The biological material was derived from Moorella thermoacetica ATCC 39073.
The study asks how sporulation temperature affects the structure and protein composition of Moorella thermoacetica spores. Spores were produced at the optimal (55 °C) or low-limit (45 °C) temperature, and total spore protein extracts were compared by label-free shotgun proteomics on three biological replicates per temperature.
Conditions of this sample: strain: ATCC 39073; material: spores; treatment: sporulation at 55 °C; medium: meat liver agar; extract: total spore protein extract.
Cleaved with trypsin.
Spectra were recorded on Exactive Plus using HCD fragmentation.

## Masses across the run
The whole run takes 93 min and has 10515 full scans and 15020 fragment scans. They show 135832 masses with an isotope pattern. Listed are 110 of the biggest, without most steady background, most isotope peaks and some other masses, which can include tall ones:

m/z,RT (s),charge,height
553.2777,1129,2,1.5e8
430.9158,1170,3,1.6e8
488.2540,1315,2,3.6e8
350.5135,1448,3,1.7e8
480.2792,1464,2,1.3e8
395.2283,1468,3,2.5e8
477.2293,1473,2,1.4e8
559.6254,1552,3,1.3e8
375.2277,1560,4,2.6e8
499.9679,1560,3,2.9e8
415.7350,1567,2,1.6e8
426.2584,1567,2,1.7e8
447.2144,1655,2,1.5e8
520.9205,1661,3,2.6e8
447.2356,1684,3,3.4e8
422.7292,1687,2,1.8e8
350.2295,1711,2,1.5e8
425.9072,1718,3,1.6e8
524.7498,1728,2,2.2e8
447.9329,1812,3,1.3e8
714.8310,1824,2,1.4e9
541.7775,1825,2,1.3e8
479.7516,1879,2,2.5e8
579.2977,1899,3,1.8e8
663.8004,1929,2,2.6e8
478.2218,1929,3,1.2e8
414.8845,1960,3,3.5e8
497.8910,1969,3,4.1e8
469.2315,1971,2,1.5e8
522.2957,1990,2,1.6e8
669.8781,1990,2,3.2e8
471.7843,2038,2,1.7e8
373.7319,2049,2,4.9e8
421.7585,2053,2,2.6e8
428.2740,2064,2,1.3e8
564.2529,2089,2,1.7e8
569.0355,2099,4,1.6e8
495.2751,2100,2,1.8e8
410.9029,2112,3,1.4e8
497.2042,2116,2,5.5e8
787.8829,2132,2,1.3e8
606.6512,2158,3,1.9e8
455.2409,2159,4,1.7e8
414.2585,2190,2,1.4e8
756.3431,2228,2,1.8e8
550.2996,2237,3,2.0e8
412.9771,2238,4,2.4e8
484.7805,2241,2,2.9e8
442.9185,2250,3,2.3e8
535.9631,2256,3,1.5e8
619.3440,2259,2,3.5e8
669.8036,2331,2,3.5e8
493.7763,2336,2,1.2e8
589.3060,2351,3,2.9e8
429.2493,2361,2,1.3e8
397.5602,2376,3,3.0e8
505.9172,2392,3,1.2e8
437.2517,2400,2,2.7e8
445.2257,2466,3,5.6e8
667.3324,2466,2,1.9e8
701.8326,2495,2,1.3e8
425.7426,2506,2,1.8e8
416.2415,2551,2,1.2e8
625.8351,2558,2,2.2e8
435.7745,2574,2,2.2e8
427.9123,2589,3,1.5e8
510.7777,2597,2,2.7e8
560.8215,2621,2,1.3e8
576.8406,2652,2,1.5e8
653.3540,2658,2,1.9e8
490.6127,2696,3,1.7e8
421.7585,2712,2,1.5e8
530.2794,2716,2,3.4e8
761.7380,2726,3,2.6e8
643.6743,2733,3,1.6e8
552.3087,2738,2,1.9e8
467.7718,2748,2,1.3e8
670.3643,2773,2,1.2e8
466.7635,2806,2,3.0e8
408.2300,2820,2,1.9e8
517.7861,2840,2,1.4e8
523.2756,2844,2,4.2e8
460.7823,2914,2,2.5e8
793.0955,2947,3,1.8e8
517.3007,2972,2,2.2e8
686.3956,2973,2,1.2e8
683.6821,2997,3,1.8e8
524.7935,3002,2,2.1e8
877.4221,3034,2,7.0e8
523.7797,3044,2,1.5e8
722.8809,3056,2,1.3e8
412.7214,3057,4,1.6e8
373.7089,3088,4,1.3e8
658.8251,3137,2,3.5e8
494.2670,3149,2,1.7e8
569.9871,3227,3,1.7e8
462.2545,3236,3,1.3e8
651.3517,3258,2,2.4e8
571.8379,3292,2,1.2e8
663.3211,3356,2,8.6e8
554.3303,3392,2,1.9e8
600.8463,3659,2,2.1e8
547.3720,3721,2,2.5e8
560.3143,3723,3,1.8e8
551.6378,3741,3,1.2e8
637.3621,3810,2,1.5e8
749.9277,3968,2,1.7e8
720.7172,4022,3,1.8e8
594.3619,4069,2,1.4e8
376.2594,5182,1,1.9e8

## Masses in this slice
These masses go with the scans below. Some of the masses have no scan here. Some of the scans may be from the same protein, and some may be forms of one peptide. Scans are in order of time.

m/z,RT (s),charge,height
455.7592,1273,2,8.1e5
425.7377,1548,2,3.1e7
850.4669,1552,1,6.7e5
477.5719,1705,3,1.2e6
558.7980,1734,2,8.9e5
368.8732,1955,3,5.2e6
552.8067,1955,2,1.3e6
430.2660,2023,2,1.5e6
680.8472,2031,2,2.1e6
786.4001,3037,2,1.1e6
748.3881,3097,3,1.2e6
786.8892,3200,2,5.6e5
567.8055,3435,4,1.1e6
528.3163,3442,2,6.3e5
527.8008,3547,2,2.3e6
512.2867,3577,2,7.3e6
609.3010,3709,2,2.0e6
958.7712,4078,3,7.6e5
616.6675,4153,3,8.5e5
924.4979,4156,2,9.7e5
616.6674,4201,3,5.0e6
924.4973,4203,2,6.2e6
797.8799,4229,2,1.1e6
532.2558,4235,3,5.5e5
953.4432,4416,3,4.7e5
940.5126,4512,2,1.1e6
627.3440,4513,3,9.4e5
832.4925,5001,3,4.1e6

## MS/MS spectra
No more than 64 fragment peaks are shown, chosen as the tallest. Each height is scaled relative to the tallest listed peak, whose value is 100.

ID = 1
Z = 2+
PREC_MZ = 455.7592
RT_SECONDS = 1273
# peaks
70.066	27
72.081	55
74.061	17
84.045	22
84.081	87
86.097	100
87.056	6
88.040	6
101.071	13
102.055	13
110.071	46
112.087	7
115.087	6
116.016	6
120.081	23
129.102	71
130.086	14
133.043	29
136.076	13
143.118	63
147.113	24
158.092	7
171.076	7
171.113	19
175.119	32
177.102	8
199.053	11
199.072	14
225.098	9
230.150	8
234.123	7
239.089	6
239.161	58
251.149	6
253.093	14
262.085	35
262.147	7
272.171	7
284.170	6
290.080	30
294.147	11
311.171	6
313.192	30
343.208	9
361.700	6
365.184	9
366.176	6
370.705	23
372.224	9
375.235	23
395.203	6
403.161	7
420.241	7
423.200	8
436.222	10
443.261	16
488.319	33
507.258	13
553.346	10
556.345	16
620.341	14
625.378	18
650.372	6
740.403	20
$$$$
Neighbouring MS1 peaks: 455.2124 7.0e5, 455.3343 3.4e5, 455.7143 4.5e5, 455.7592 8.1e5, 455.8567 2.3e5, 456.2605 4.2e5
Call: AVDHLISR 99%
Ions assigned: {"86.10": "L/I immonium", "143.12": "a2", "72.08": "V immonium", "110.07": "H immonium", "488.32": "y4", "175.12": "y1", "313.19": "y5++", "375.24": "y3", "370.71": "y6++", "740.40": "y6", "171.11": "b2", "625.38": "y5", "423.20": "b4", "420.24": "y7++", "112.09": "R-NH3 immonium", "158.09": "y1-NH3", "361.70": "y6-H2O++", "366.18": "int DHL", "395.20": "a4", "88.04": "D immonium"}
Probably co-isolated: C(cam)ELAAAM(ox)K (2+, m/z 455.21): y1 147.11, b2 290.08, y2 294.15, y3 365.18, b3 403.16, y4 436.22, y5 507.26, y6 620.34

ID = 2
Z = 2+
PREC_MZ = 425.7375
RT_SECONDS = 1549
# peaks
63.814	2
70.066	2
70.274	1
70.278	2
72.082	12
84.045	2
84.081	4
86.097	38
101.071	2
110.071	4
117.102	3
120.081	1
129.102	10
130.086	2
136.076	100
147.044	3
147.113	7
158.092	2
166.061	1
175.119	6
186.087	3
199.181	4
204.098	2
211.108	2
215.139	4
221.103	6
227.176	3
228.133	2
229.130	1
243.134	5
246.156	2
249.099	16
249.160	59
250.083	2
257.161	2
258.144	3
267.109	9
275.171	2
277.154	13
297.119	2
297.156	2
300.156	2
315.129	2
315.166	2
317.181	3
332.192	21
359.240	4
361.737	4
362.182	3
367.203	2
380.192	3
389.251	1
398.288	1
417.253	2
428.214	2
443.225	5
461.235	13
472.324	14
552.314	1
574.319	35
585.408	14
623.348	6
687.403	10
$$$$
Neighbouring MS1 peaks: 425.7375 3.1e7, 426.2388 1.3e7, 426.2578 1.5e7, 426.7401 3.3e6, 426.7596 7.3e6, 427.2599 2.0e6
Call: YLIEGQK 99%
Ions assigned: {"136.08": "Y immonium", "249.16": "a2", "86.10": "L/I immonium", "574.32": "y5", "332.19": "y3", "277.15": "b2", "461.24": "y4", "687.40": "y6", "129.10": "y1-H2O", "147.11": "y1", "243.13": "int IE", "443.23": "y4-H2O", "215.14": "int IE-CO", "84.08": "K-NH3 immonium", "199.18": "int LI-CO", "258.14": "y2-NH3", "186.09": "int GQ", "227.18": "int LI", "428.21": "int IEGQ", "315.13": "int EGQ", "130.09": "y1-NH3", "101.07": "Q immonium", "297.12": "int EGQ-H2O", "275.17": "y2", "84.05": "E-H2O immonium", "257.16": "y2-H2O", "315.17": "y3-NH3", "300.16": "int IEG", "158.09": "int GQ-CO"}
Probably co-isolated: EHILLAR (2+, m/z 426.26): y1 175.12, y2 246.16, b2 267.11, y3 359.24, b3 380.19, y4 472.32, y5 585.41

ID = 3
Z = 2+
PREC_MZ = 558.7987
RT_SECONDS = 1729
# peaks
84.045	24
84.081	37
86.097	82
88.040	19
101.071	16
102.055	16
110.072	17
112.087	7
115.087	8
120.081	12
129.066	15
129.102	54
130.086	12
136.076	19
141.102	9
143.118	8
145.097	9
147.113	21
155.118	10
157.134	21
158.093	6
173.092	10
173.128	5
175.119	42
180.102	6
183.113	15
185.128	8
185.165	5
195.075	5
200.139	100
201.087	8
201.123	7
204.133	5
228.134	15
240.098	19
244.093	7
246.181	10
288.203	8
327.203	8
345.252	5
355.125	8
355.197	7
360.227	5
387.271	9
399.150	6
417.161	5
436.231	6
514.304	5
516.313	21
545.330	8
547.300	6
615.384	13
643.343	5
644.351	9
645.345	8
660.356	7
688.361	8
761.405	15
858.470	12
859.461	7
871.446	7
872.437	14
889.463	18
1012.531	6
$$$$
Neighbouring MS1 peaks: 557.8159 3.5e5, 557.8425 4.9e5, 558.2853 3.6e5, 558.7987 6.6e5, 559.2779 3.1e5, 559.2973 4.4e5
Call: NIQTDAEVVK 99%
Ions assigned: {"200.14": "a2", "86.10": "L/I immonium", "129.10": "y1-H2O", "84.08": "K-NH3 immonium", "84.05": "E-H2O immonium", "147.11": "y1", "88.04": "D immonium", "889.46": "y8", "102.06": "E immonium", "101.07": "Q immonium", "228.13": "b2", "761.41": "y7", "872.44": "y8-NH3", "130.09": "y1-NH3", "246.18": "y2", "545.33": "y5", "871.45": "y8-H2O", "660.36": "y6", "436.23": "y8-H2O++", "345.25": "y3", "417.16": "int TDAE"}

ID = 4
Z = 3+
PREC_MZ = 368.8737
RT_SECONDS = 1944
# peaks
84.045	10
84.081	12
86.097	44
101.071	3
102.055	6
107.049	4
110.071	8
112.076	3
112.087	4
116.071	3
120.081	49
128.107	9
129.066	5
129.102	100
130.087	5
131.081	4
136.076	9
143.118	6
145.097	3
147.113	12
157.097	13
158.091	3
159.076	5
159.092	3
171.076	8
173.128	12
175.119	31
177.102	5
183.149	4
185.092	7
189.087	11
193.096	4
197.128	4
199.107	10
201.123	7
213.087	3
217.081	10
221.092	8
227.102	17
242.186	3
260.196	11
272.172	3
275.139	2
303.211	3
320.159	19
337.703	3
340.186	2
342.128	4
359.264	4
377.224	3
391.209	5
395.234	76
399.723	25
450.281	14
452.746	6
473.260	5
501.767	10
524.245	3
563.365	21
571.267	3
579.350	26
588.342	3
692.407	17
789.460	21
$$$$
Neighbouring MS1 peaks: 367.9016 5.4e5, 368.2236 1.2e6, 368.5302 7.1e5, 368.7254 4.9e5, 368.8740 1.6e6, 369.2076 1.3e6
Call: VTDPEIFKR 99%
Ions assigned: {"395.23": "y6++", "120.08": "F immonium", "86.10": "L/I immonium", "175.12": "y1", "563.37": "y4", "789.46": "y6", "692.41": "y5", "227.10": "int PE", "450.28": "y3", "84.08": "K-NH3 immonium", "173.13": "a2", "189.09": "int TD-CO", "84.05": "E-H2O immonium", "217.08": "int TD", "199.11": "int PE-CO", "185.09": "int DP-CO", "201.12": "b2", "102.06": "E immonium", "452.75": "y7++", "112.09": "R-NH3 immonium", "342.13": "int DPE", "158.09": "y1-NH3", "303.21": "y2", "213.09": "int DP", "337.70": "y5-H2O++", "340.19": "int PEI"}

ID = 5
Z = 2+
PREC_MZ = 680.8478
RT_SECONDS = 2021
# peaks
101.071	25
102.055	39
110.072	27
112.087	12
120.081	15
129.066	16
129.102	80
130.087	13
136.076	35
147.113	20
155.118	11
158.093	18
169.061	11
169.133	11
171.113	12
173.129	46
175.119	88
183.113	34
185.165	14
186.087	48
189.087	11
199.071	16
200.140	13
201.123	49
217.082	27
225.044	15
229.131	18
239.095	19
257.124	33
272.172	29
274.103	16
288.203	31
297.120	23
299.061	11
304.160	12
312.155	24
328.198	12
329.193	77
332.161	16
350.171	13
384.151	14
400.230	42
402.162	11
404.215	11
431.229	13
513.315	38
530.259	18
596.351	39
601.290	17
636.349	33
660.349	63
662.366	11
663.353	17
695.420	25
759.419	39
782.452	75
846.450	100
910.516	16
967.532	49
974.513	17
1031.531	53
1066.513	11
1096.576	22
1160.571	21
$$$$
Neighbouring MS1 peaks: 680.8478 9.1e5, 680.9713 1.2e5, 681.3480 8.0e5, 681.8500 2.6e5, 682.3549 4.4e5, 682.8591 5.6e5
Call: LSEGQSVM(ox)LAGPR 99%
Ions assigned: {"846.45": "y8", "175.12": "y1", "329.19": "y3", "782.45": "y8-CH4SO", "660.35": "y6", "1031.53": "y10", "967.53": "y10-CH4SO", "201.12": "b2", "186.09": "int GQ", "173.13": "a2", "400.23": "y4", "759.42": "y7", "102.06": "E immonium", "596.35": "y6-CH4SO", "513.32": "y5", "183.11": "b2-H2O", "272.17": "y2", "217.08": "int SE", "101.07": "Q immonium", "695.42": "y7-CH4SO", "312.16": "b3-H2O", "1096.58": "y11-CH4SO", "1160.57": "y11", "158.09": "y1-NH3", "974.51": "y9", "910.52": "y9-CH4SO", "129.07": "int AG", "332.16": "int M(ox)LA", "199.07": "int SE-H2O", "274.10": "int SEG", "431.23": "int VM(ox)LA", "112.09": "R-NH3 immonium", "189.09": "int SE-CO", "402.16": "int SEGQ"}

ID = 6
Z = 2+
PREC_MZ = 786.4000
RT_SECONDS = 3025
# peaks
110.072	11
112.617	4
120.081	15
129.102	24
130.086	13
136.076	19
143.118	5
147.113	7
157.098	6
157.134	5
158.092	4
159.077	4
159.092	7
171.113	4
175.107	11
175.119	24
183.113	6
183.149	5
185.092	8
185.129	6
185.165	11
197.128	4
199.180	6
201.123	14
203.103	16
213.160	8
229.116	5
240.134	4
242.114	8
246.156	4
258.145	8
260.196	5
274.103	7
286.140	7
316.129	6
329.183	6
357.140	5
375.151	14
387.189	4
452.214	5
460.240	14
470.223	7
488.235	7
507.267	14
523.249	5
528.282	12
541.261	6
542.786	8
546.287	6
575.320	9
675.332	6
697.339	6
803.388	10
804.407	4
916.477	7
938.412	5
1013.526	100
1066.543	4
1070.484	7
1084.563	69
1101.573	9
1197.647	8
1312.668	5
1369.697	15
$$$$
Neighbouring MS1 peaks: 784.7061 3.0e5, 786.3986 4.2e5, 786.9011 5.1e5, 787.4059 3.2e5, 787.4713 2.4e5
Call: TTGDIAPLQEEIER 99%
Ions assigned: {"1013.53": "y8", "1084.56": "y9", "175.12": "y1", "203.10": "b2", "1369.70": "y12", "460.24": "a5", "375.15": "b4", "507.27": "y8++", "201.12": "int DI-CO", "528.28": "y4-H2O", "175.11": "a2", "803.39": "y6", "185.09": "b2-H2O", "542.79": "y9++", "1197.65": "y10", "242.11": "b3-H2O", "470.22": "b5-H2O", "488.24": "b5", "286.14": "int GDI", "916.48": "y7", "274.10": "int TGD", "675.33": "y5", "541.26": "b6-H2O", "546.29": "y4", "185.13": "int IA", "157.13": "int IA-CO", "229.12": "int DI", "357.14": "b4-H2O", "1312.67": "y11", "158.09": "y1-NH3", "1066.54": "y9-H2O", "159.08": "int TG", "387.19": "int TGDI"}

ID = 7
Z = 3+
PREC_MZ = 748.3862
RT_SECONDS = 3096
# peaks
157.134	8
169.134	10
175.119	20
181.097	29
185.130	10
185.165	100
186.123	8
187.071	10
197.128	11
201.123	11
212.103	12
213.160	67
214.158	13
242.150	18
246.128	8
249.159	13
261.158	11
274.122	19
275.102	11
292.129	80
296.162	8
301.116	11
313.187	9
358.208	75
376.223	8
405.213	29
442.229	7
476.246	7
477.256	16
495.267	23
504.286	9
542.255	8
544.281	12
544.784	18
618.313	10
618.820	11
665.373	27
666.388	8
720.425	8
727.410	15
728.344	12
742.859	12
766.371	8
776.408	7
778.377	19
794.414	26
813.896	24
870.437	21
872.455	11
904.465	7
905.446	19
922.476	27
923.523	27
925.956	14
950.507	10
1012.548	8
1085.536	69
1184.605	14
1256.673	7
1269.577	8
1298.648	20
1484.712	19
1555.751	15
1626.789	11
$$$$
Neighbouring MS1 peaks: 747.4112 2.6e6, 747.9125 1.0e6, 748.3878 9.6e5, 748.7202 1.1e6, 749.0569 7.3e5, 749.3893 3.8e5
Call: VLYQLAAGENVYQEGIHPNK 99%
Ions assigned: {"185.17": "a2", "292.13": "int YQ", "358.21": "y3", "1085.54": "y9", "213.16": "b2", "405.21": "int LYQ", "922.48": "y8", "665.37": "y6", "794.41": "y7", "813.90": "y15++", "495.27": "y4", "870.44": "y16++", "1298.65": "y11", "1484.71": "y13", "778.38": "y14++", "905.45": "y8-NH3", "242.15": "int QL", "477.26": "y4-H2O", "1555.75": "y14", "1184.61": "y10", "925.96": "y17-NH3++", "742.86": "y13++", "212.10": "int PN", "261.16": "y2", "1626.79": "y15", "301.12": "int GEN", "187.07": "int GE", "185.13": "int LA", "313.19": "int QLA", "504.29": "b4", "157.13": "int LA-CO", "296.16": "y5-NH3++", "376.22": "b3", "904.47": "y8-H2O", "776.41": "y7-H2O"}

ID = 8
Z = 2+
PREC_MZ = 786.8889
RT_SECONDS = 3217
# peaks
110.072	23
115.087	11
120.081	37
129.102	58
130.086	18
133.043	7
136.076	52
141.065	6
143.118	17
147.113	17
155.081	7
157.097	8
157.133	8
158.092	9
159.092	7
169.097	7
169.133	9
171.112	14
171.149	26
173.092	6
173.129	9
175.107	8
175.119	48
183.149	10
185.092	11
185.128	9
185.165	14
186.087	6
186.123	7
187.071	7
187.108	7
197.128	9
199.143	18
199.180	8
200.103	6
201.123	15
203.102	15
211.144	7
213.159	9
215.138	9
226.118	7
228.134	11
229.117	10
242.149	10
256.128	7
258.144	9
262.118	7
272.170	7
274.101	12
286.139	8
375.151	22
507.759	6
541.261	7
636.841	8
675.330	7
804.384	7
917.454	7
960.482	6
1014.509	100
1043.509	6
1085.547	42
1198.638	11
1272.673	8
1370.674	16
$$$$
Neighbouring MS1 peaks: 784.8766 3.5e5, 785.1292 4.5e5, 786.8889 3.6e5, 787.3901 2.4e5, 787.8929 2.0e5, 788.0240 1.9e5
Compared with scan 6, the neutral mass is about 0.98 Da heavier. Shared peaks include scan 6's b2, b4, y1 and y5. Shifted by that mass, divided by the ion's charge: that scan's y6 to 804.38, y7 to 917.45, y8 to 1014.51, y8++ to 507.76, y9 to 1085.55.
Call: TTGDIAPLQ(deam)EEIER 98%
Ions assigned: {"1014.51": "y8", "175.12": "y1", "1085.55": "y9", "375.15": "b4", "1370.67": "y12", "203.10": "b2", "274.10": "int TGD", "1198.64": "y10", "185.09": "b2-H2O", "158.09": "y1-NH3", "175.11": "a2", "286.14": "int GDI", "541.26": "b6-H2O", "917.45": "y7", "804.38": "y6", "675.33": "y5", "507.76": "y8++"}

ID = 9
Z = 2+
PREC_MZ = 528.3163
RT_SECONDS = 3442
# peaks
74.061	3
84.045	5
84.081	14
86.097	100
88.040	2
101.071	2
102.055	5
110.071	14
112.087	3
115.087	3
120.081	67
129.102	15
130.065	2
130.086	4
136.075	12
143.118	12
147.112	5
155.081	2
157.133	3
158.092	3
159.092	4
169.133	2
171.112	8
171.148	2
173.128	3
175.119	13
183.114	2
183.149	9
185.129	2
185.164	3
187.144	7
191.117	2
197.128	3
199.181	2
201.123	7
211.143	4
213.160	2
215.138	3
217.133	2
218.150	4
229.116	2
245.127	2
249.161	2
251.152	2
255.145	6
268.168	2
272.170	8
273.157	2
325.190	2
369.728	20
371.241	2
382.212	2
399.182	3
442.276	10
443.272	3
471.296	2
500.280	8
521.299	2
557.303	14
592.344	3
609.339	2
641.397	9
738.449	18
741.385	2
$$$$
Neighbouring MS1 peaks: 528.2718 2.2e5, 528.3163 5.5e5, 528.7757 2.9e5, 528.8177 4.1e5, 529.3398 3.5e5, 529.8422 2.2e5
Call: GLFPLGGPVAK 99%
Ions assigned: {"86.10": "L/I immonium", "120.08": "F immonium", "369.73": "y8++", "738.45": "y8", "129.10": "y1-H2O", "84.08": "K-NH3 immonium", "143.12": "a2", "641.40": "y7", "183.15": "int PL-CO", "171.11": "b2", "201.12": "y2-NH3", "147.11": "y1", "211.14": "int PL", "218.15": "y2", "130.09": "y1-NH3", "197.13": "int PV", "471.30": "y5", "217.13": "int FP-CO", "245.13": "int FP", "155.08": "int GP", "169.13": "int PV-CO", "268.17": "int PLG"}

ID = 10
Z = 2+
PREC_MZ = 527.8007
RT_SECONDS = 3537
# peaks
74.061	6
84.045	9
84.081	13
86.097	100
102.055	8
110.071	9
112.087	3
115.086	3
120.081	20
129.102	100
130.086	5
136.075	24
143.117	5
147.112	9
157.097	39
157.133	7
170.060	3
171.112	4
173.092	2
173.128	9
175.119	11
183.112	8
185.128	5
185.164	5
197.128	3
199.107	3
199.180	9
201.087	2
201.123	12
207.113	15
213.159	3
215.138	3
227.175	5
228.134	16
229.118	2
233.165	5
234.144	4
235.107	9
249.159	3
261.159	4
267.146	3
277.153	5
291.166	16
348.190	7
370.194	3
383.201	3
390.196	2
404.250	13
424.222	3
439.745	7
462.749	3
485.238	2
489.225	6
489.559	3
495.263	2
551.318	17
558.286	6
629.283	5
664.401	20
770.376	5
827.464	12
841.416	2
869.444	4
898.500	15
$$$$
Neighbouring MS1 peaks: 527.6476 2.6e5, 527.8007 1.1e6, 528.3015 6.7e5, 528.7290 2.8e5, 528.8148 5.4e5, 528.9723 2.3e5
Call: GVAYLFLGSK 99%
Ions assigned: {"129.10": "a2", "86.10": "L/I immonium", "157.10": "b2", "136.08": "Y immonium", "664.40": "y6", "120.08": "F immonium", "551.32": "y5", "291.17": "y3", "228.13": "b3", "207.11": "int AY-CO", "898.50": "y8", "404.25": "y4", "84.08": "K-NH3 immonium", "827.46": "y7", "147.11": "y1", "235.11": "int AY", "348.19": "int AYL", "233.17": "int LF-CO", "130.09": "y1-NH3", "143.12": "int VA-CO", "277.15": "int YL", "261.16": "int LF", "171.11": "int VA", "234.14": "y2", "249.16": "int YL-CO", "424.22": "int YLF", "495.26": "int AYLF"}

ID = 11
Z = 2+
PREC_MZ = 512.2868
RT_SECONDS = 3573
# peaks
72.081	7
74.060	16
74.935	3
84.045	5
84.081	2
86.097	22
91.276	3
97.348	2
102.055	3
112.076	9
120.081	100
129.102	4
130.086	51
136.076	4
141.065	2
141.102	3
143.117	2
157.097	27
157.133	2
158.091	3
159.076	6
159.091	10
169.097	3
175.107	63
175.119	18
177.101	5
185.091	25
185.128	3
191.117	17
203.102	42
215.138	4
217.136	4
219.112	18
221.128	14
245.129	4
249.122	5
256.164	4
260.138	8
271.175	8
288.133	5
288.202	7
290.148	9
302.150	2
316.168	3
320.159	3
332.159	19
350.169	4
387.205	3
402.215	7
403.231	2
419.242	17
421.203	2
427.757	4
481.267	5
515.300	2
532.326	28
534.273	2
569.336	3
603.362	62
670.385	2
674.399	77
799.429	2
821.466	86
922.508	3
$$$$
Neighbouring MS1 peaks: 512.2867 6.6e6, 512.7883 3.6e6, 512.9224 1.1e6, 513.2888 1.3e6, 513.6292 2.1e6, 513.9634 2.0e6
Call: TTFAALMIR 99%
Ions assigned: {"120.08": "F immonium", "821.47": "y7", "674.40": "y6", "175.11": "a2", "603.36": "y5", "203.10": "b2", "532.33": "y4", "185.09": "b2-H2O", "86.10": "L/I immonium", "332.16": "b3-H2O", "175.12": "y1", "219.11": "int FA", "191.12": "int FA-CO", "419.24": "y3", "74.06": "a1", "221.13": "int TF-CO", "290.15": "int FAA", "271.18": "y2-NH3", "288.20": "y2", "402.22": "y3-NH3", "249.12": "int TF", "245.13": "int LM", "350.17": "b3", "217.14": "int LM-CO", "256.16": "int AAL", "922.51": "y8", "320.16": "int TFA", "316.17": "int ALM", "158.09": "y1-NH3", "387.21": "int AALM", "185.13": "int AL", "515.30": "y4-NH3", "421.20": "b4", "157.13": "int AL-CO", "302.15": "int TFA-H2O", "403.23": "int FAAL"}

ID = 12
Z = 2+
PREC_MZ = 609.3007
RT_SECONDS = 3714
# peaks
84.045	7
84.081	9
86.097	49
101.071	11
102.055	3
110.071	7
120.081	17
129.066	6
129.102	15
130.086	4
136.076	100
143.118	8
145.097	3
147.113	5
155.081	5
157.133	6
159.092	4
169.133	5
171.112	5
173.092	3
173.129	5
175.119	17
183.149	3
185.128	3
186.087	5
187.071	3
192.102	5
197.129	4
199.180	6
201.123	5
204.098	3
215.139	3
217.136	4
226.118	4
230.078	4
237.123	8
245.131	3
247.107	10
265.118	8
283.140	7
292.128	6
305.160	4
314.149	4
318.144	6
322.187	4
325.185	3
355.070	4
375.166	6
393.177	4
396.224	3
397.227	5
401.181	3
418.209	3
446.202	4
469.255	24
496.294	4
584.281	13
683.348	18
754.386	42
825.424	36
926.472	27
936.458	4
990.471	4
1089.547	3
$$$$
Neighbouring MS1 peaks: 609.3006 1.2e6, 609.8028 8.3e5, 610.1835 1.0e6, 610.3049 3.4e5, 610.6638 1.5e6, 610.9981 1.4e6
Call: GAYTAAVDFFR 99%
Ions assigned: {"136.08": "Y immonium", "754.39": "y6", "825.42": "y7", "926.47": "y8", "469.26": "y3", "683.35": "y5", "175.12": "y1", "120.08": "F immonium", "584.28": "y4", "101.07": "a2", "247.11": "int YT-H2O", "143.12": "int AV-CO", "265.12": "int YT", "237.12": "int YT-CO", "292.13": "b3", "375.17": "b4-H2O", "129.07": "b2", "155.08": "int TA-H2O", "171.11": "int AV", "305.16": "y2-NH3", "322.19": "y2", "393.18": "b4", "446.20": "b5-H2O", "173.09": "int TA", "145.10": "int TA-CO"}

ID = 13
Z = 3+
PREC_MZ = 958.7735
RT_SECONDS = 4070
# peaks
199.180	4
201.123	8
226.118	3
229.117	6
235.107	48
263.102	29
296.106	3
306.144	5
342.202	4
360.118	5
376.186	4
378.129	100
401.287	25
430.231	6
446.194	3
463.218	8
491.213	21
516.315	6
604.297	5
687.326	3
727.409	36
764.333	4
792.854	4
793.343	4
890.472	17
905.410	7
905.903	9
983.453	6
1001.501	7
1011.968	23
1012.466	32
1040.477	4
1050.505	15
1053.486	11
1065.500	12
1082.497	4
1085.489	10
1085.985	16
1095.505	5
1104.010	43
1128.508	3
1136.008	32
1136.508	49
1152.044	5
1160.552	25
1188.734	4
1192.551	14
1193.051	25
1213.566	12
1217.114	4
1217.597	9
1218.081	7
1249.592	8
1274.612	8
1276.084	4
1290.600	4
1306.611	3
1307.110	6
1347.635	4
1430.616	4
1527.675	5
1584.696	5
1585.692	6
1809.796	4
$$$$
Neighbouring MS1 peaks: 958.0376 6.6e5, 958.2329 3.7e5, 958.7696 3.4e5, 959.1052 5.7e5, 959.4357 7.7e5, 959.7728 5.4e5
Call: DFDLLTM(ox)GRPQGPGC(cam)YC(cam)YPNDLLR 99%
Ions assigned: {"378.13": "b3", "1136.51": "y19++ 13C", "235.11": "a2", "1104.01": "y19-CH4SO++", "727.41": "y6", "1012.47": "y17++ 13C", "1136.01": "y19++", "263.10": "b2", "1160.55": "y20-CH4SO++", "401.29": "y3", "1193.05": "y20++ 13C", "1011.97": "y17++", "491.21": "b4", "890.47": "y7", "1085.99": "y18++ 13C", "1050.51": "y8", "1192.55": "y20++", "1065.50": "b9", "1213.57": "y9", "1053.49": "y18-CH4SO++", "1085.49": "y18++", "1274.61": "y22-CH4SO++", "463.22": "a4", "201.12": "int DL-CO", "905.41": "y15++", "1001.50": "b9-CH4SO", "1585.69": "y13 13C", "229.12": "int DL", "1307.11": "y22++ 13C", "516.32": "y4", "983.45": "y16++", "604.30": "b5", "360.12": "b3-H2O", "1527.68": "y12", "1584.70": "y13", "1290.60": "b11", "764.33": "y12++", "792.85": "y13++", "1809.80": "y15", "1347.64": "b12", "1430.62": "y11", "342.20": "int DLL", "376.19": "int FDL", "226.12": "int PQ", "1306.61": "y22++", "687.33": "b6-H2O"}

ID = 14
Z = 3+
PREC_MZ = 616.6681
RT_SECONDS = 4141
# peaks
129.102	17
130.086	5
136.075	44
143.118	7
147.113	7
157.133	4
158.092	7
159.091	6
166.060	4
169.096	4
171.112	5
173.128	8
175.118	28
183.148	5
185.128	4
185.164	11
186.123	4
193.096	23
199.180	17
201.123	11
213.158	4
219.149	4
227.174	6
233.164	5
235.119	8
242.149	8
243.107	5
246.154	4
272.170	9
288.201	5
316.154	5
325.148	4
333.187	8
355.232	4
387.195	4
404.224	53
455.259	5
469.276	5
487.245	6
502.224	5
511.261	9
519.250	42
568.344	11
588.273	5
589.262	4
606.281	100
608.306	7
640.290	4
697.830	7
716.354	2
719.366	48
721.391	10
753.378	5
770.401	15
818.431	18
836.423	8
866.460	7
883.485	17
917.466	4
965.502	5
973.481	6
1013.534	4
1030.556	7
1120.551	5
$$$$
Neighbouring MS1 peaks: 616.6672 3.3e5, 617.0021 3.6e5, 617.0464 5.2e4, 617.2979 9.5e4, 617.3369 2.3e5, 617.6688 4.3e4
Call: IIQNVSDLFVISDASAR 99%
Ions assigned: {"606.28": "y6", "404.22": "y4", "719.37": "y7", "519.25": "y5", "175.12": "y1", "818.43": "y8", "199.18": "a2", "883.49": "b8", "770.40": "b7", "201.12": "int IS", "185.16": "int VI-CO", "568.34": "b5", "173.13": "int IS-CO", "333.19": "y3", "242.15": "int IQ", "158.09": "y1-NH3", "866.46": "b8-NH3", "1030.56": "b9", "227.17": "b2", "753.38": "b7-NH3", "588.27": "y6-H2O", "455.26": "int IQNV", "243.11": "int QN", "469.28": "b4", "965.50": "y9", "502.22": "y5-NH3", "355.23": "b3", "213.16": "int VI", "387.20": "y4-NH3", "1013.53": "b9-NH3", "246.15": "y2"}

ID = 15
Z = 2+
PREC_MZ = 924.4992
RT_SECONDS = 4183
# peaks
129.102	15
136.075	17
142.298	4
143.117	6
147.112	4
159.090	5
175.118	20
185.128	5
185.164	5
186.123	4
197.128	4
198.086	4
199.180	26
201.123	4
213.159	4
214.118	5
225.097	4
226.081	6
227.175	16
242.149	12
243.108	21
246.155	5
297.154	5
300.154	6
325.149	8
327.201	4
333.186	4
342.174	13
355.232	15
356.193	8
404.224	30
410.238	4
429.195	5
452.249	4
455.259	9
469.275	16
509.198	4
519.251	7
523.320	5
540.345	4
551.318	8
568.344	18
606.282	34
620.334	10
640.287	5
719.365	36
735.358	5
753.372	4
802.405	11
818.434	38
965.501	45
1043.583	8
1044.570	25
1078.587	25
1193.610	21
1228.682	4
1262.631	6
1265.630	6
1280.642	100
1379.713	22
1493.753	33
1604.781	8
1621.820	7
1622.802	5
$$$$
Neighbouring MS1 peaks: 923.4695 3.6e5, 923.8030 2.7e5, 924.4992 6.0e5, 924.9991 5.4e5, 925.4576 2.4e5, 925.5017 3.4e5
The same neutral mass as scan 14, in a different charge state. The peaks in common include scan 14's y2, y3, y4, y5, y6, y7, y8 and y9.
Call: IIQNVSDLFVISDASAR 99%
Ions assigned: {"1280.64": "y12", "965.50": "y9", "818.43": "y8", "719.37": "y7", "606.28": "y6", "1493.75": "y14", "404.22": "y4", "199.18": "a2", "1078.59": "y10", "1379.71": "y13", "1193.61": "y11", "243.11": "int QN", "175.12": "y1", "568.34": "b5", "469.28": "b4", "227.18": "b2", "355.23": "b3", "342.17": "int QNV", "242.15": "int IQ", "802.41": "y15-H2O++", "455.26": "int IQNV", "356.19": "int IQN", "551.32": "b5-NH3", "1604.78": "y15-NH3", "519.25": "y5", "1621.82": "y15", "1262.63": "y12-H2O", "185.16": "int VI-CO", "214.12": "int NV", "246.16": "y2", "333.19": "y3", "213.16": "int VI", "452.25": "b4-NH3", "201.12": "int IS", "753.37": "b7-NH3", "186.12": "int NV-CO", "540.35": "a5"}

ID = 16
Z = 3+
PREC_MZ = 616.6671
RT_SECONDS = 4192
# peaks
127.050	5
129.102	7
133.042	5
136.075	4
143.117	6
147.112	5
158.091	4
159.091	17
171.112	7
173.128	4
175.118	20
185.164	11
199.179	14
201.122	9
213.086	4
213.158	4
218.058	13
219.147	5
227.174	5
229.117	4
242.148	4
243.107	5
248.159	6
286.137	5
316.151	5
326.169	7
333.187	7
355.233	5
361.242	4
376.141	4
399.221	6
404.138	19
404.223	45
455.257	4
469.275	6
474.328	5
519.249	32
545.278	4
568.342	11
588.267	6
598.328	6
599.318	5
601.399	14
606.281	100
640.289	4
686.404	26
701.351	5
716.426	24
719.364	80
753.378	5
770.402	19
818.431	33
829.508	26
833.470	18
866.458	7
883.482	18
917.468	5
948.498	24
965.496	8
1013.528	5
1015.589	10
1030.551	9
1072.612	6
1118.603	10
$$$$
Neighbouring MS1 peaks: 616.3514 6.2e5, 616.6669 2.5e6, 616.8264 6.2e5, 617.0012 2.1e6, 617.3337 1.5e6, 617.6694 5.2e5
The same precursor as scan 14. Recurring here: that scan's y1, y3, y4, y5, y6, y7, y8 and y9.
Call: IIQNVSDLFVISDASAR 99%
Ions assigned: {"606.28": "y6", "719.36": "y7", "404.22": "y4", "818.43": "y8", "519.25": "y5", "175.12": "y1", "770.40": "b7", "883.48": "b8", "199.18": "a2", "568.34": "b5", "185.16": "int VI-CO", "1030.55": "b9", "201.12": "int IS", "965.50": "y9", "866.46": "b8-NH3", "333.19": "y3", "588.27": "y6-H2O", "469.28": "b4", "355.23": "b3", "316.15": "int SDL", "227.17": "b2", "701.35": "y7-H2O", "1013.53": "b9-NH3", "243.11": "int QN", "753.38": "b7-NH3", "173.13": "int IS-CO", "213.16": "int VI", "229.12": "int DL", "455.26": "int IQNV", "158.09": "y1-NH3", "242.15": "int IQ"}
Probably co-isolated: LGIDFPDIITK (2+, m/z 616.35): y1 147.11, b2 171.11, y2 248.16, y3 361.24, b4 399.22, y4 474.33, y6 686.40, y7 833.47, y8 948.50, y10 1118.60

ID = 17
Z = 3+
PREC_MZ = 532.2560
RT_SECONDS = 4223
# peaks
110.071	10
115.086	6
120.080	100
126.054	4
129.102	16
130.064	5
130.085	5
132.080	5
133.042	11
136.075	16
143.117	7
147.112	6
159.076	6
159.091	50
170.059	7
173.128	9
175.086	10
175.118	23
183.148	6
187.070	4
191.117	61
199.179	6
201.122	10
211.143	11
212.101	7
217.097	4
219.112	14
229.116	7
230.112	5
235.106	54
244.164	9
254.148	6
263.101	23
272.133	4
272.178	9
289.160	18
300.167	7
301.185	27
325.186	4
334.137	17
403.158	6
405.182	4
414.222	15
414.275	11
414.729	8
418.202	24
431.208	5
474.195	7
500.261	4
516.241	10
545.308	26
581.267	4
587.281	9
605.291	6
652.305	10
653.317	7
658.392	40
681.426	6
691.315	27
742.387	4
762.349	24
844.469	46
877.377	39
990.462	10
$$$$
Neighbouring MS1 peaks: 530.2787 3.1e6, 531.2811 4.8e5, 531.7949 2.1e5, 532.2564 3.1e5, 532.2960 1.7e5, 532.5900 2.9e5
Call: DFAASLIDAC(cam)LENR 99%
Ions assigned: {"120.08": "F immonium", "191.12": "int FA-CO", "235.11": "a2", "877.38": "y7", "691.32": "y5", "418.20": "y3", "762.35": "y6", "175.12": "y1", "263.10": "b2", "289.16": "y2", "334.14": "b3", "219.11": "int FA", "133.04": "C(cam) immonium", "201.12": "int SL", "990.46": "y8", "587.28": "b6-H2O", "173.13": "int SL-CO", "474.20": "b5-H2O", "229.12": "int ID", "212.10": "int AAS-H2O", "159.08": "int AS", "605.29": "b6", "230.11": "int AAS", "272.13": "y2-NH3", "187.07": "int DA"}

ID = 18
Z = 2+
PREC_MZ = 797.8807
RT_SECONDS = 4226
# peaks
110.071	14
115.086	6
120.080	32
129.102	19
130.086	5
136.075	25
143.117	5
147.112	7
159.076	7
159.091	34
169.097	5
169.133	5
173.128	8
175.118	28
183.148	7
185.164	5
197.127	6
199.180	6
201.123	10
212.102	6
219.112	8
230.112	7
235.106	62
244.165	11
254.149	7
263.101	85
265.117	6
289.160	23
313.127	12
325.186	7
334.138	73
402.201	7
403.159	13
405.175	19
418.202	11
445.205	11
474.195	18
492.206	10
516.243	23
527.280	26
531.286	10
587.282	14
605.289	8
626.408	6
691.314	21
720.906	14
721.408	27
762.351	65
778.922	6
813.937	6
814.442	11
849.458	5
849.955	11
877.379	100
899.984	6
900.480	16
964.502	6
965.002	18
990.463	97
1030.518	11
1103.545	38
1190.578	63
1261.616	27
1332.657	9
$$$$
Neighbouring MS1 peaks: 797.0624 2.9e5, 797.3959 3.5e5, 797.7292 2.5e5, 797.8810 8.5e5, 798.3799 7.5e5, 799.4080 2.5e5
Same neutral mass as scan 17, in a different charge state and at about the same time. The peaks in common include scan 17's b6, y1, y2, y3, y5, y6, y7 and y8.
Call: DFAASLIDAC(cam)LENR 99%
Ions assigned: {"877.38": "y7", "990.46": "y8", "263.10": "b2", "334.14": "b3", "762.35": "y6", "1190.58": "y10", "235.11": "a2", "1103.55": "y9", "120.08": "F immonium", "175.12": "y1", "1261.62": "y11", "289.16": "y2", "691.31": "y5", "405.18": "b4", "474.20": "b5-H2O", "587.28": "b6-H2O", "403.16": "int C(cam)LE", "418.20": "y3", "531.29": "y4", "201.12": "int SL", "492.21": "b5", "1332.66": "y12", "219.11": "int FA", "605.29": "b6", "173.13": "int SL-CO", "230.11": "int AAS", "159.08": "int AS", "212.10": "int AAS-H2O"}

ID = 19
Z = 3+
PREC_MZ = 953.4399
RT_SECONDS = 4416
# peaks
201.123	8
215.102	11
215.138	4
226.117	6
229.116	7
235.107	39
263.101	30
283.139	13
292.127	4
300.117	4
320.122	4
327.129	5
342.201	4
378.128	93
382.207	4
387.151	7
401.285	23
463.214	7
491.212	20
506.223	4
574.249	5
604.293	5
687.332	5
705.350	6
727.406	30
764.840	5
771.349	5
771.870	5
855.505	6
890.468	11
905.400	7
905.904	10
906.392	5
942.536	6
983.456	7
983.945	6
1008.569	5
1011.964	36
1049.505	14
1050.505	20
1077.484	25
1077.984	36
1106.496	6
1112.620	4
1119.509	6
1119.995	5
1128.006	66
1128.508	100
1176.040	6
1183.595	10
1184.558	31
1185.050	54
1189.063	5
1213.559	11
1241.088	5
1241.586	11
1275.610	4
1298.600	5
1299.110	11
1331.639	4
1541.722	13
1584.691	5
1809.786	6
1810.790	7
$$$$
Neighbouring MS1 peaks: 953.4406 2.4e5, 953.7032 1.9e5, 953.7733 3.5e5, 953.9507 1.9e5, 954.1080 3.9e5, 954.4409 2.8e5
Relative to scan 13, the neutral mass is about 16.00 Da lighter. Shared peaks include that scan's y7, y8, y9, y13, y15, y15++, y16++ and y17++. Shifted by that mass, divided by the ion's charge: that scan's b9 to 1049.51, b12 to 1331.64, y18++ to 1077.48, y19++ to 1128.01, y20++ to 1184.56.
Call: DFDLLTMGRPQGPGC(cam)YC(cam)YPNDLLR 99%
Ions assigned: {"1128.51": "y19++ 13C", "378.13": "b3", "1128.01": "y19++", "1185.05": "y20++ 13C", "235.11": "a2", "1077.98": "y18++ 13C", "1011.96": "y17++", "1184.56": "y20++", "727.41": "y6", "263.10": "b2", "1077.48": "y18++", "401.29": "y3", "491.21": "b4", "1050.51": "y8", "1049.51": "b9", "283.14": "int PQG", "1213.56": "y9", "890.47": "y7", "1241.59": "y21++ 13C", "1299.11": "y22++ 13C", "905.90": "y15++ 13C", "201.12": "int DL-CO", "983.46": "y16++", "229.12": "int DL", "1810.79": "y15 13C", "463.21": "a4", "905.40": "y15++", "1176.04": "y20-NH3++", "226.12": "int PQ", "1809.79": "y15", "705.35": "b6", "1241.09": "y21++", "1298.60": "y22++", "604.29": "b5", "327.13": "int PND", "1584.69": "y13", "687.33": "b6-H2O", "342.20": "int DLL", "1331.64": "b12", "215.14": "int LT"}

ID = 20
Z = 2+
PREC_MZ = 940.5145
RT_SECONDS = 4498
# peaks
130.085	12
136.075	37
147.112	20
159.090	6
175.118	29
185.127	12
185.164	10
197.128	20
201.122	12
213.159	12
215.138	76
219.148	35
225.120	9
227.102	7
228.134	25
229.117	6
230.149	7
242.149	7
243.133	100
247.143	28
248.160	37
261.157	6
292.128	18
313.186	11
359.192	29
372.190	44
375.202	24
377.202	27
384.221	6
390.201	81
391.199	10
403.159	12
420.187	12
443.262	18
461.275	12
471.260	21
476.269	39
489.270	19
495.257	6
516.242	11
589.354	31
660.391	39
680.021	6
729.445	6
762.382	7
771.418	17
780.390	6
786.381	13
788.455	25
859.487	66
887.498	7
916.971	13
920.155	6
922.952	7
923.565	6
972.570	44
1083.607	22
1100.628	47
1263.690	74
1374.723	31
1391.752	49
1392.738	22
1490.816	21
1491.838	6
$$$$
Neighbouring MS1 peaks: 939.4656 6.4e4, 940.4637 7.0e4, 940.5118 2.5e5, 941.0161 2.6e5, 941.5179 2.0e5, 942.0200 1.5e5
Call: EIFVQYQLAQALVETK 99%
Ions assigned: {"243.13": "b2", "390.20": "b3", "215.14": "a2", "1263.69": "y11", "859.49": "y8", "1391.75": "y12", "1100.63": "y10", "972.57": "y9", "372.19": "b3-H2O", "660.39": "y6", "476.27": "y4", "248.16": "y2", "136.08": "Y immonium", "219.15": "int FV-CO", "589.35": "y5", "1374.72": "y12-NH3", "359.19": "y3-H2O", "247.14": "int FV", "377.20": "y3", "788.46": "y7", "228.13": "int VQ", "375.20": "int FVQ", "1083.61": "y10-NH3", "471.26": "b4-H2O", "1490.82": "y13", "147.11": "y1", "489.27": "b4", "292.13": "int QY", "771.42": "y7-NH3", "185.13": "int LA", "461.28": "a4", "130.09": "y1-NH3", "201.12": "int VE-CO", "420.19": "int QYQ", "213.16": "int LV", "313.19": "int QLA", "391.20": "int VQY", "185.16": "int LV-CO", "225.12": "b2-H2O", "230.15": "y2-H2O", "242.15": "int QL", "762.38": "b6-H2O", "780.39": "b6", "229.12": "int VE", "261.16": "int IF", "384.22": "int LAQA"}

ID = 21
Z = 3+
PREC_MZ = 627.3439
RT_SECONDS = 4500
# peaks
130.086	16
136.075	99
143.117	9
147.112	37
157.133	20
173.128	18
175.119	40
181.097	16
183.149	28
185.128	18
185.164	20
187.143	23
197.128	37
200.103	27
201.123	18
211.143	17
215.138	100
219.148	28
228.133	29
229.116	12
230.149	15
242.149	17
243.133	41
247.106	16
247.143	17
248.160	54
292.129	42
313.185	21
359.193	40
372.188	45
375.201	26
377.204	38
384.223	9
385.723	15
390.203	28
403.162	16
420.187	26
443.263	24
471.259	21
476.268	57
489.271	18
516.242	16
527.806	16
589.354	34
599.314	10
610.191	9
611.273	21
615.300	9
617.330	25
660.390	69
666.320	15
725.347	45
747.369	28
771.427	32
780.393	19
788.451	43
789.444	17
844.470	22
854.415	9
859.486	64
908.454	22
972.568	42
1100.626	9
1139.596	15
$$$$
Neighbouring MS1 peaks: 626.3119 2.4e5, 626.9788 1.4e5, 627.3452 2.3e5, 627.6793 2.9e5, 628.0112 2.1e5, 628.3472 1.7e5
The same neutral mass as scan 20, at another charge and at about the same time. The peaks in common include scan 20's y3, y4, y5, y6, y7, y8, y9 and y10.
Call: EIFVQYQLAQALVETK 99%
Ions assigned: {"215.14": "a2", "136.08": "Y immonium", "660.39": "y6", "859.49": "y8", "476.27": "y4", "248.16": "y2", "372.19": "b3-H2O", "788.45": "y7", "292.13": "int QY", "972.57": "y9", "243.13": "b2", "359.19": "y3-H2O", "377.20": "y3", "147.11": "y1", "589.35": "y5", "771.43": "y7-NH3", "228.13": "int VQ", "390.20": "b3", "219.15": "int FV-CO", "200.10": "int AQ", "420.19": "int QYQ", "375.20": "int FVQ", "617.33": "b5", "908.45": "b7", "313.19": "int QLA", "471.26": "b4-H2O", "157.13": "int LA-CO", "780.39": "b6", "185.13": "int LA", "201.12": "int VE-CO", "489.27": "b4", "242.15": "int QL", "247.14": "int FV", "130.09": "y1-NH3", "385.72": "y7-H2O++", "230.15": "y2-H2O", "229.12": "int VE", "599.31": "b5-H2O", "384.22": "int LAQA", "1100.63": "y10"}

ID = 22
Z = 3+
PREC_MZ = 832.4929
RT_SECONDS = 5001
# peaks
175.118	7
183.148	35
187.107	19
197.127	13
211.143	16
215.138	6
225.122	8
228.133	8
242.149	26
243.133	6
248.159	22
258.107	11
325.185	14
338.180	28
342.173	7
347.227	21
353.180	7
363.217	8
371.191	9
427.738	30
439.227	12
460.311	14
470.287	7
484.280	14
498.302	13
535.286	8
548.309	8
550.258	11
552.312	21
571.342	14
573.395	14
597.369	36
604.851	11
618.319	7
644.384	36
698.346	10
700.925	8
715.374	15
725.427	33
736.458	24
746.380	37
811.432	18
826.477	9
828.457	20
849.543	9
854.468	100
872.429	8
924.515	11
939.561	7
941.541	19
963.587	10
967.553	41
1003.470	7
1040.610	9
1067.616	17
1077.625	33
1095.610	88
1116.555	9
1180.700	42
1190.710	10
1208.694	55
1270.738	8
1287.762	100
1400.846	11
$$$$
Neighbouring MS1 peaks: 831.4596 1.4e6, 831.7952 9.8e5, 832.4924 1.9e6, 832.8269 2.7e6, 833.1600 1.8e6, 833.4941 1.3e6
Call: VRELVQELQLPINNLYLIVTK 99%
Ions assigned: {"854.47": "b7", "1287.76": "y11", "1095.61": "b9", "1208.69": "b10", "1180.70": "a10", "967.55": "b8", "644.38": "y11++", "597.37": "b5", "183.15": "int LP-CO", "725.43": "b6", "1077.63": "y9", "427.74": "b7++", "242.15": "int LQ", "736.46": "y6", "248.16": "y2", "347.23": "y3", "552.31": "int PINNL", "941.54": "y16-NH3++", "1067.62": "a9", "211.14": "int LP", "715.37": "int PINNLY", "325.19": "int PIN", "573.40": "y5", "484.28": "b8++", "460.31": "y4", "498.30": "b4", "439.23": "int PINN", "1400.85": "y12", "258.11": "int QE", "604.85": "b10++", "1190.71": "y10", "963.59": "y8", "826.48": "parent-H2O+++", "849.54": "y7", "371.19": "int QEL", "548.31": "b9++", "700.93": "y12++", "363.22": "b6++", "228.13": "int VQ", "1270.74": "y11-NH3", "225.12": "int EL-H2O", "939.56": "a8", "342.17": "int INN", "353.18": "int QEL-H2O", "243.13": "int EL", "215.14": "int EL-CO"}

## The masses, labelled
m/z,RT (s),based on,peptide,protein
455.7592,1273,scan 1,AVDHLISR,Uncharacterized protein (Q2RHP2)
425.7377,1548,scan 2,YLIEGQK,"Cobyrinic acid a,c-diamide synthase (Q2RJ76)"
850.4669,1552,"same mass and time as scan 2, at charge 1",YLIEGQK,"Cobyrinic acid a,c-diamide synthase (Q2RJ76)"
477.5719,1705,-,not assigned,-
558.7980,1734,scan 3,NIQTDAEVVK,Uncharacterized protein (Q2RHP2)
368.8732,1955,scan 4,VTDPEIFKR,Uncharacterized protein (Q2RHP2)
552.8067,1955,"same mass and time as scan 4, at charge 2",VTDPEIFKR,Uncharacterized protein (Q2RHP2)
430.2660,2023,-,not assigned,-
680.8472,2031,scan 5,LSEGQSVM(ox)LAGPR,Uncharacterized protein (Q2RHP2)
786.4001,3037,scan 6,TTGDIAPLQEEIER,"Cobyrinic acid a,c-diamide synthase (Q2RJ76)"
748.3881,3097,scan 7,VLYQLAAGENVYQEGIHPNK,Uncharacterized protein (Q2RHP2)
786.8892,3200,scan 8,TTGDIAPLQ(deam)EEIER,"Cobyrinic acid a,c-diamide synthase (Q2RJ76)"
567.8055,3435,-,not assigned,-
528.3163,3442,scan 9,GLFPLGGPVAK,Uncharacterized protein (Q2RHP2)
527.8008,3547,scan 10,GVAYLFLGSK,Uncharacterized protein (Q2RHP2)
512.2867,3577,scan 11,TTFAALMIR,"Cobyrinic acid a,c-diamide synthase (Q2RJ76)"
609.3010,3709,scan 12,GAYTAAVDFFR,Uncharacterized protein (Q2RHP2)
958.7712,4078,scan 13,DFDLLTM(ox)GRPQGPGC(cam)YC(cam)YPNDLLR,"Cobyrinic acid a,c-diamide synthase (Q2RJ76)"
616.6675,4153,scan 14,IIQNVSDLFVISDASAR,"Cobyrinic acid a,c-diamide synthase (Q2RJ76)"
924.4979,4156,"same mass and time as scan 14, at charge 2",IIQNVSDLFVISDASAR,"Cobyrinic acid a,c-diamide synthase (Q2RJ76)"
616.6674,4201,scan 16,IIQNVSDLFVISDASAR,"Cobyrinic acid a,c-diamide synthase (Q2RJ76)"
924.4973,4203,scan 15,IIQNVSDLFVISDASAR,"Cobyrinic acid a,c-diamide synthase (Q2RJ76)"
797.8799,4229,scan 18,DFAASLIDAC(cam)LENR,Uncharacterized protein (Q2RHP2)
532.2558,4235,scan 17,DFAASLIDAC(cam)LENR,Uncharacterized protein (Q2RHP2)
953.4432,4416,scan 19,DFDLLTMGRPQGPGC(cam)YC(cam)YPNDLLR,"Cobyrinic acid a,c-diamide synthase (Q2RJ76)"
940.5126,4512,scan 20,EIFVQYQLAQALVETK,"Cobyrinic acid a,c-diamide synthase (Q2RJ76)"
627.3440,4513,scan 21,EIFVQYQLAQALVETK,"Cobyrinic acid a,c-diamide synthase (Q2RJ76)"
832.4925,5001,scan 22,VRELVQELQLPINNLYLIVTK,"Cobyrinic acid a,c-diamide synthase (Q2RJ76)"

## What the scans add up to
- Scans 1, 3, 4, 5, 7, 9, 10, 12, 17 and 18: 9 peptides of Uncharacterized protein (Moth_1746, Q2RHP2). These scans cover residues 4-14, 31-43, 62-72, 78-91, 168-176, 186-195, 239-248, 316-335 and 339-346 of its 373 residues.
- Scans 2, 6, 8, 11, 13, 14, 15, 16, 19, 20, 21 and 22: 7 peptides of Cobyrinic acid a,c-diamide synthase (Moth_1199, Q2RJ76). These scans cover residues 16-31, 77-116, 144-160 and 168-202 of its 249 residues.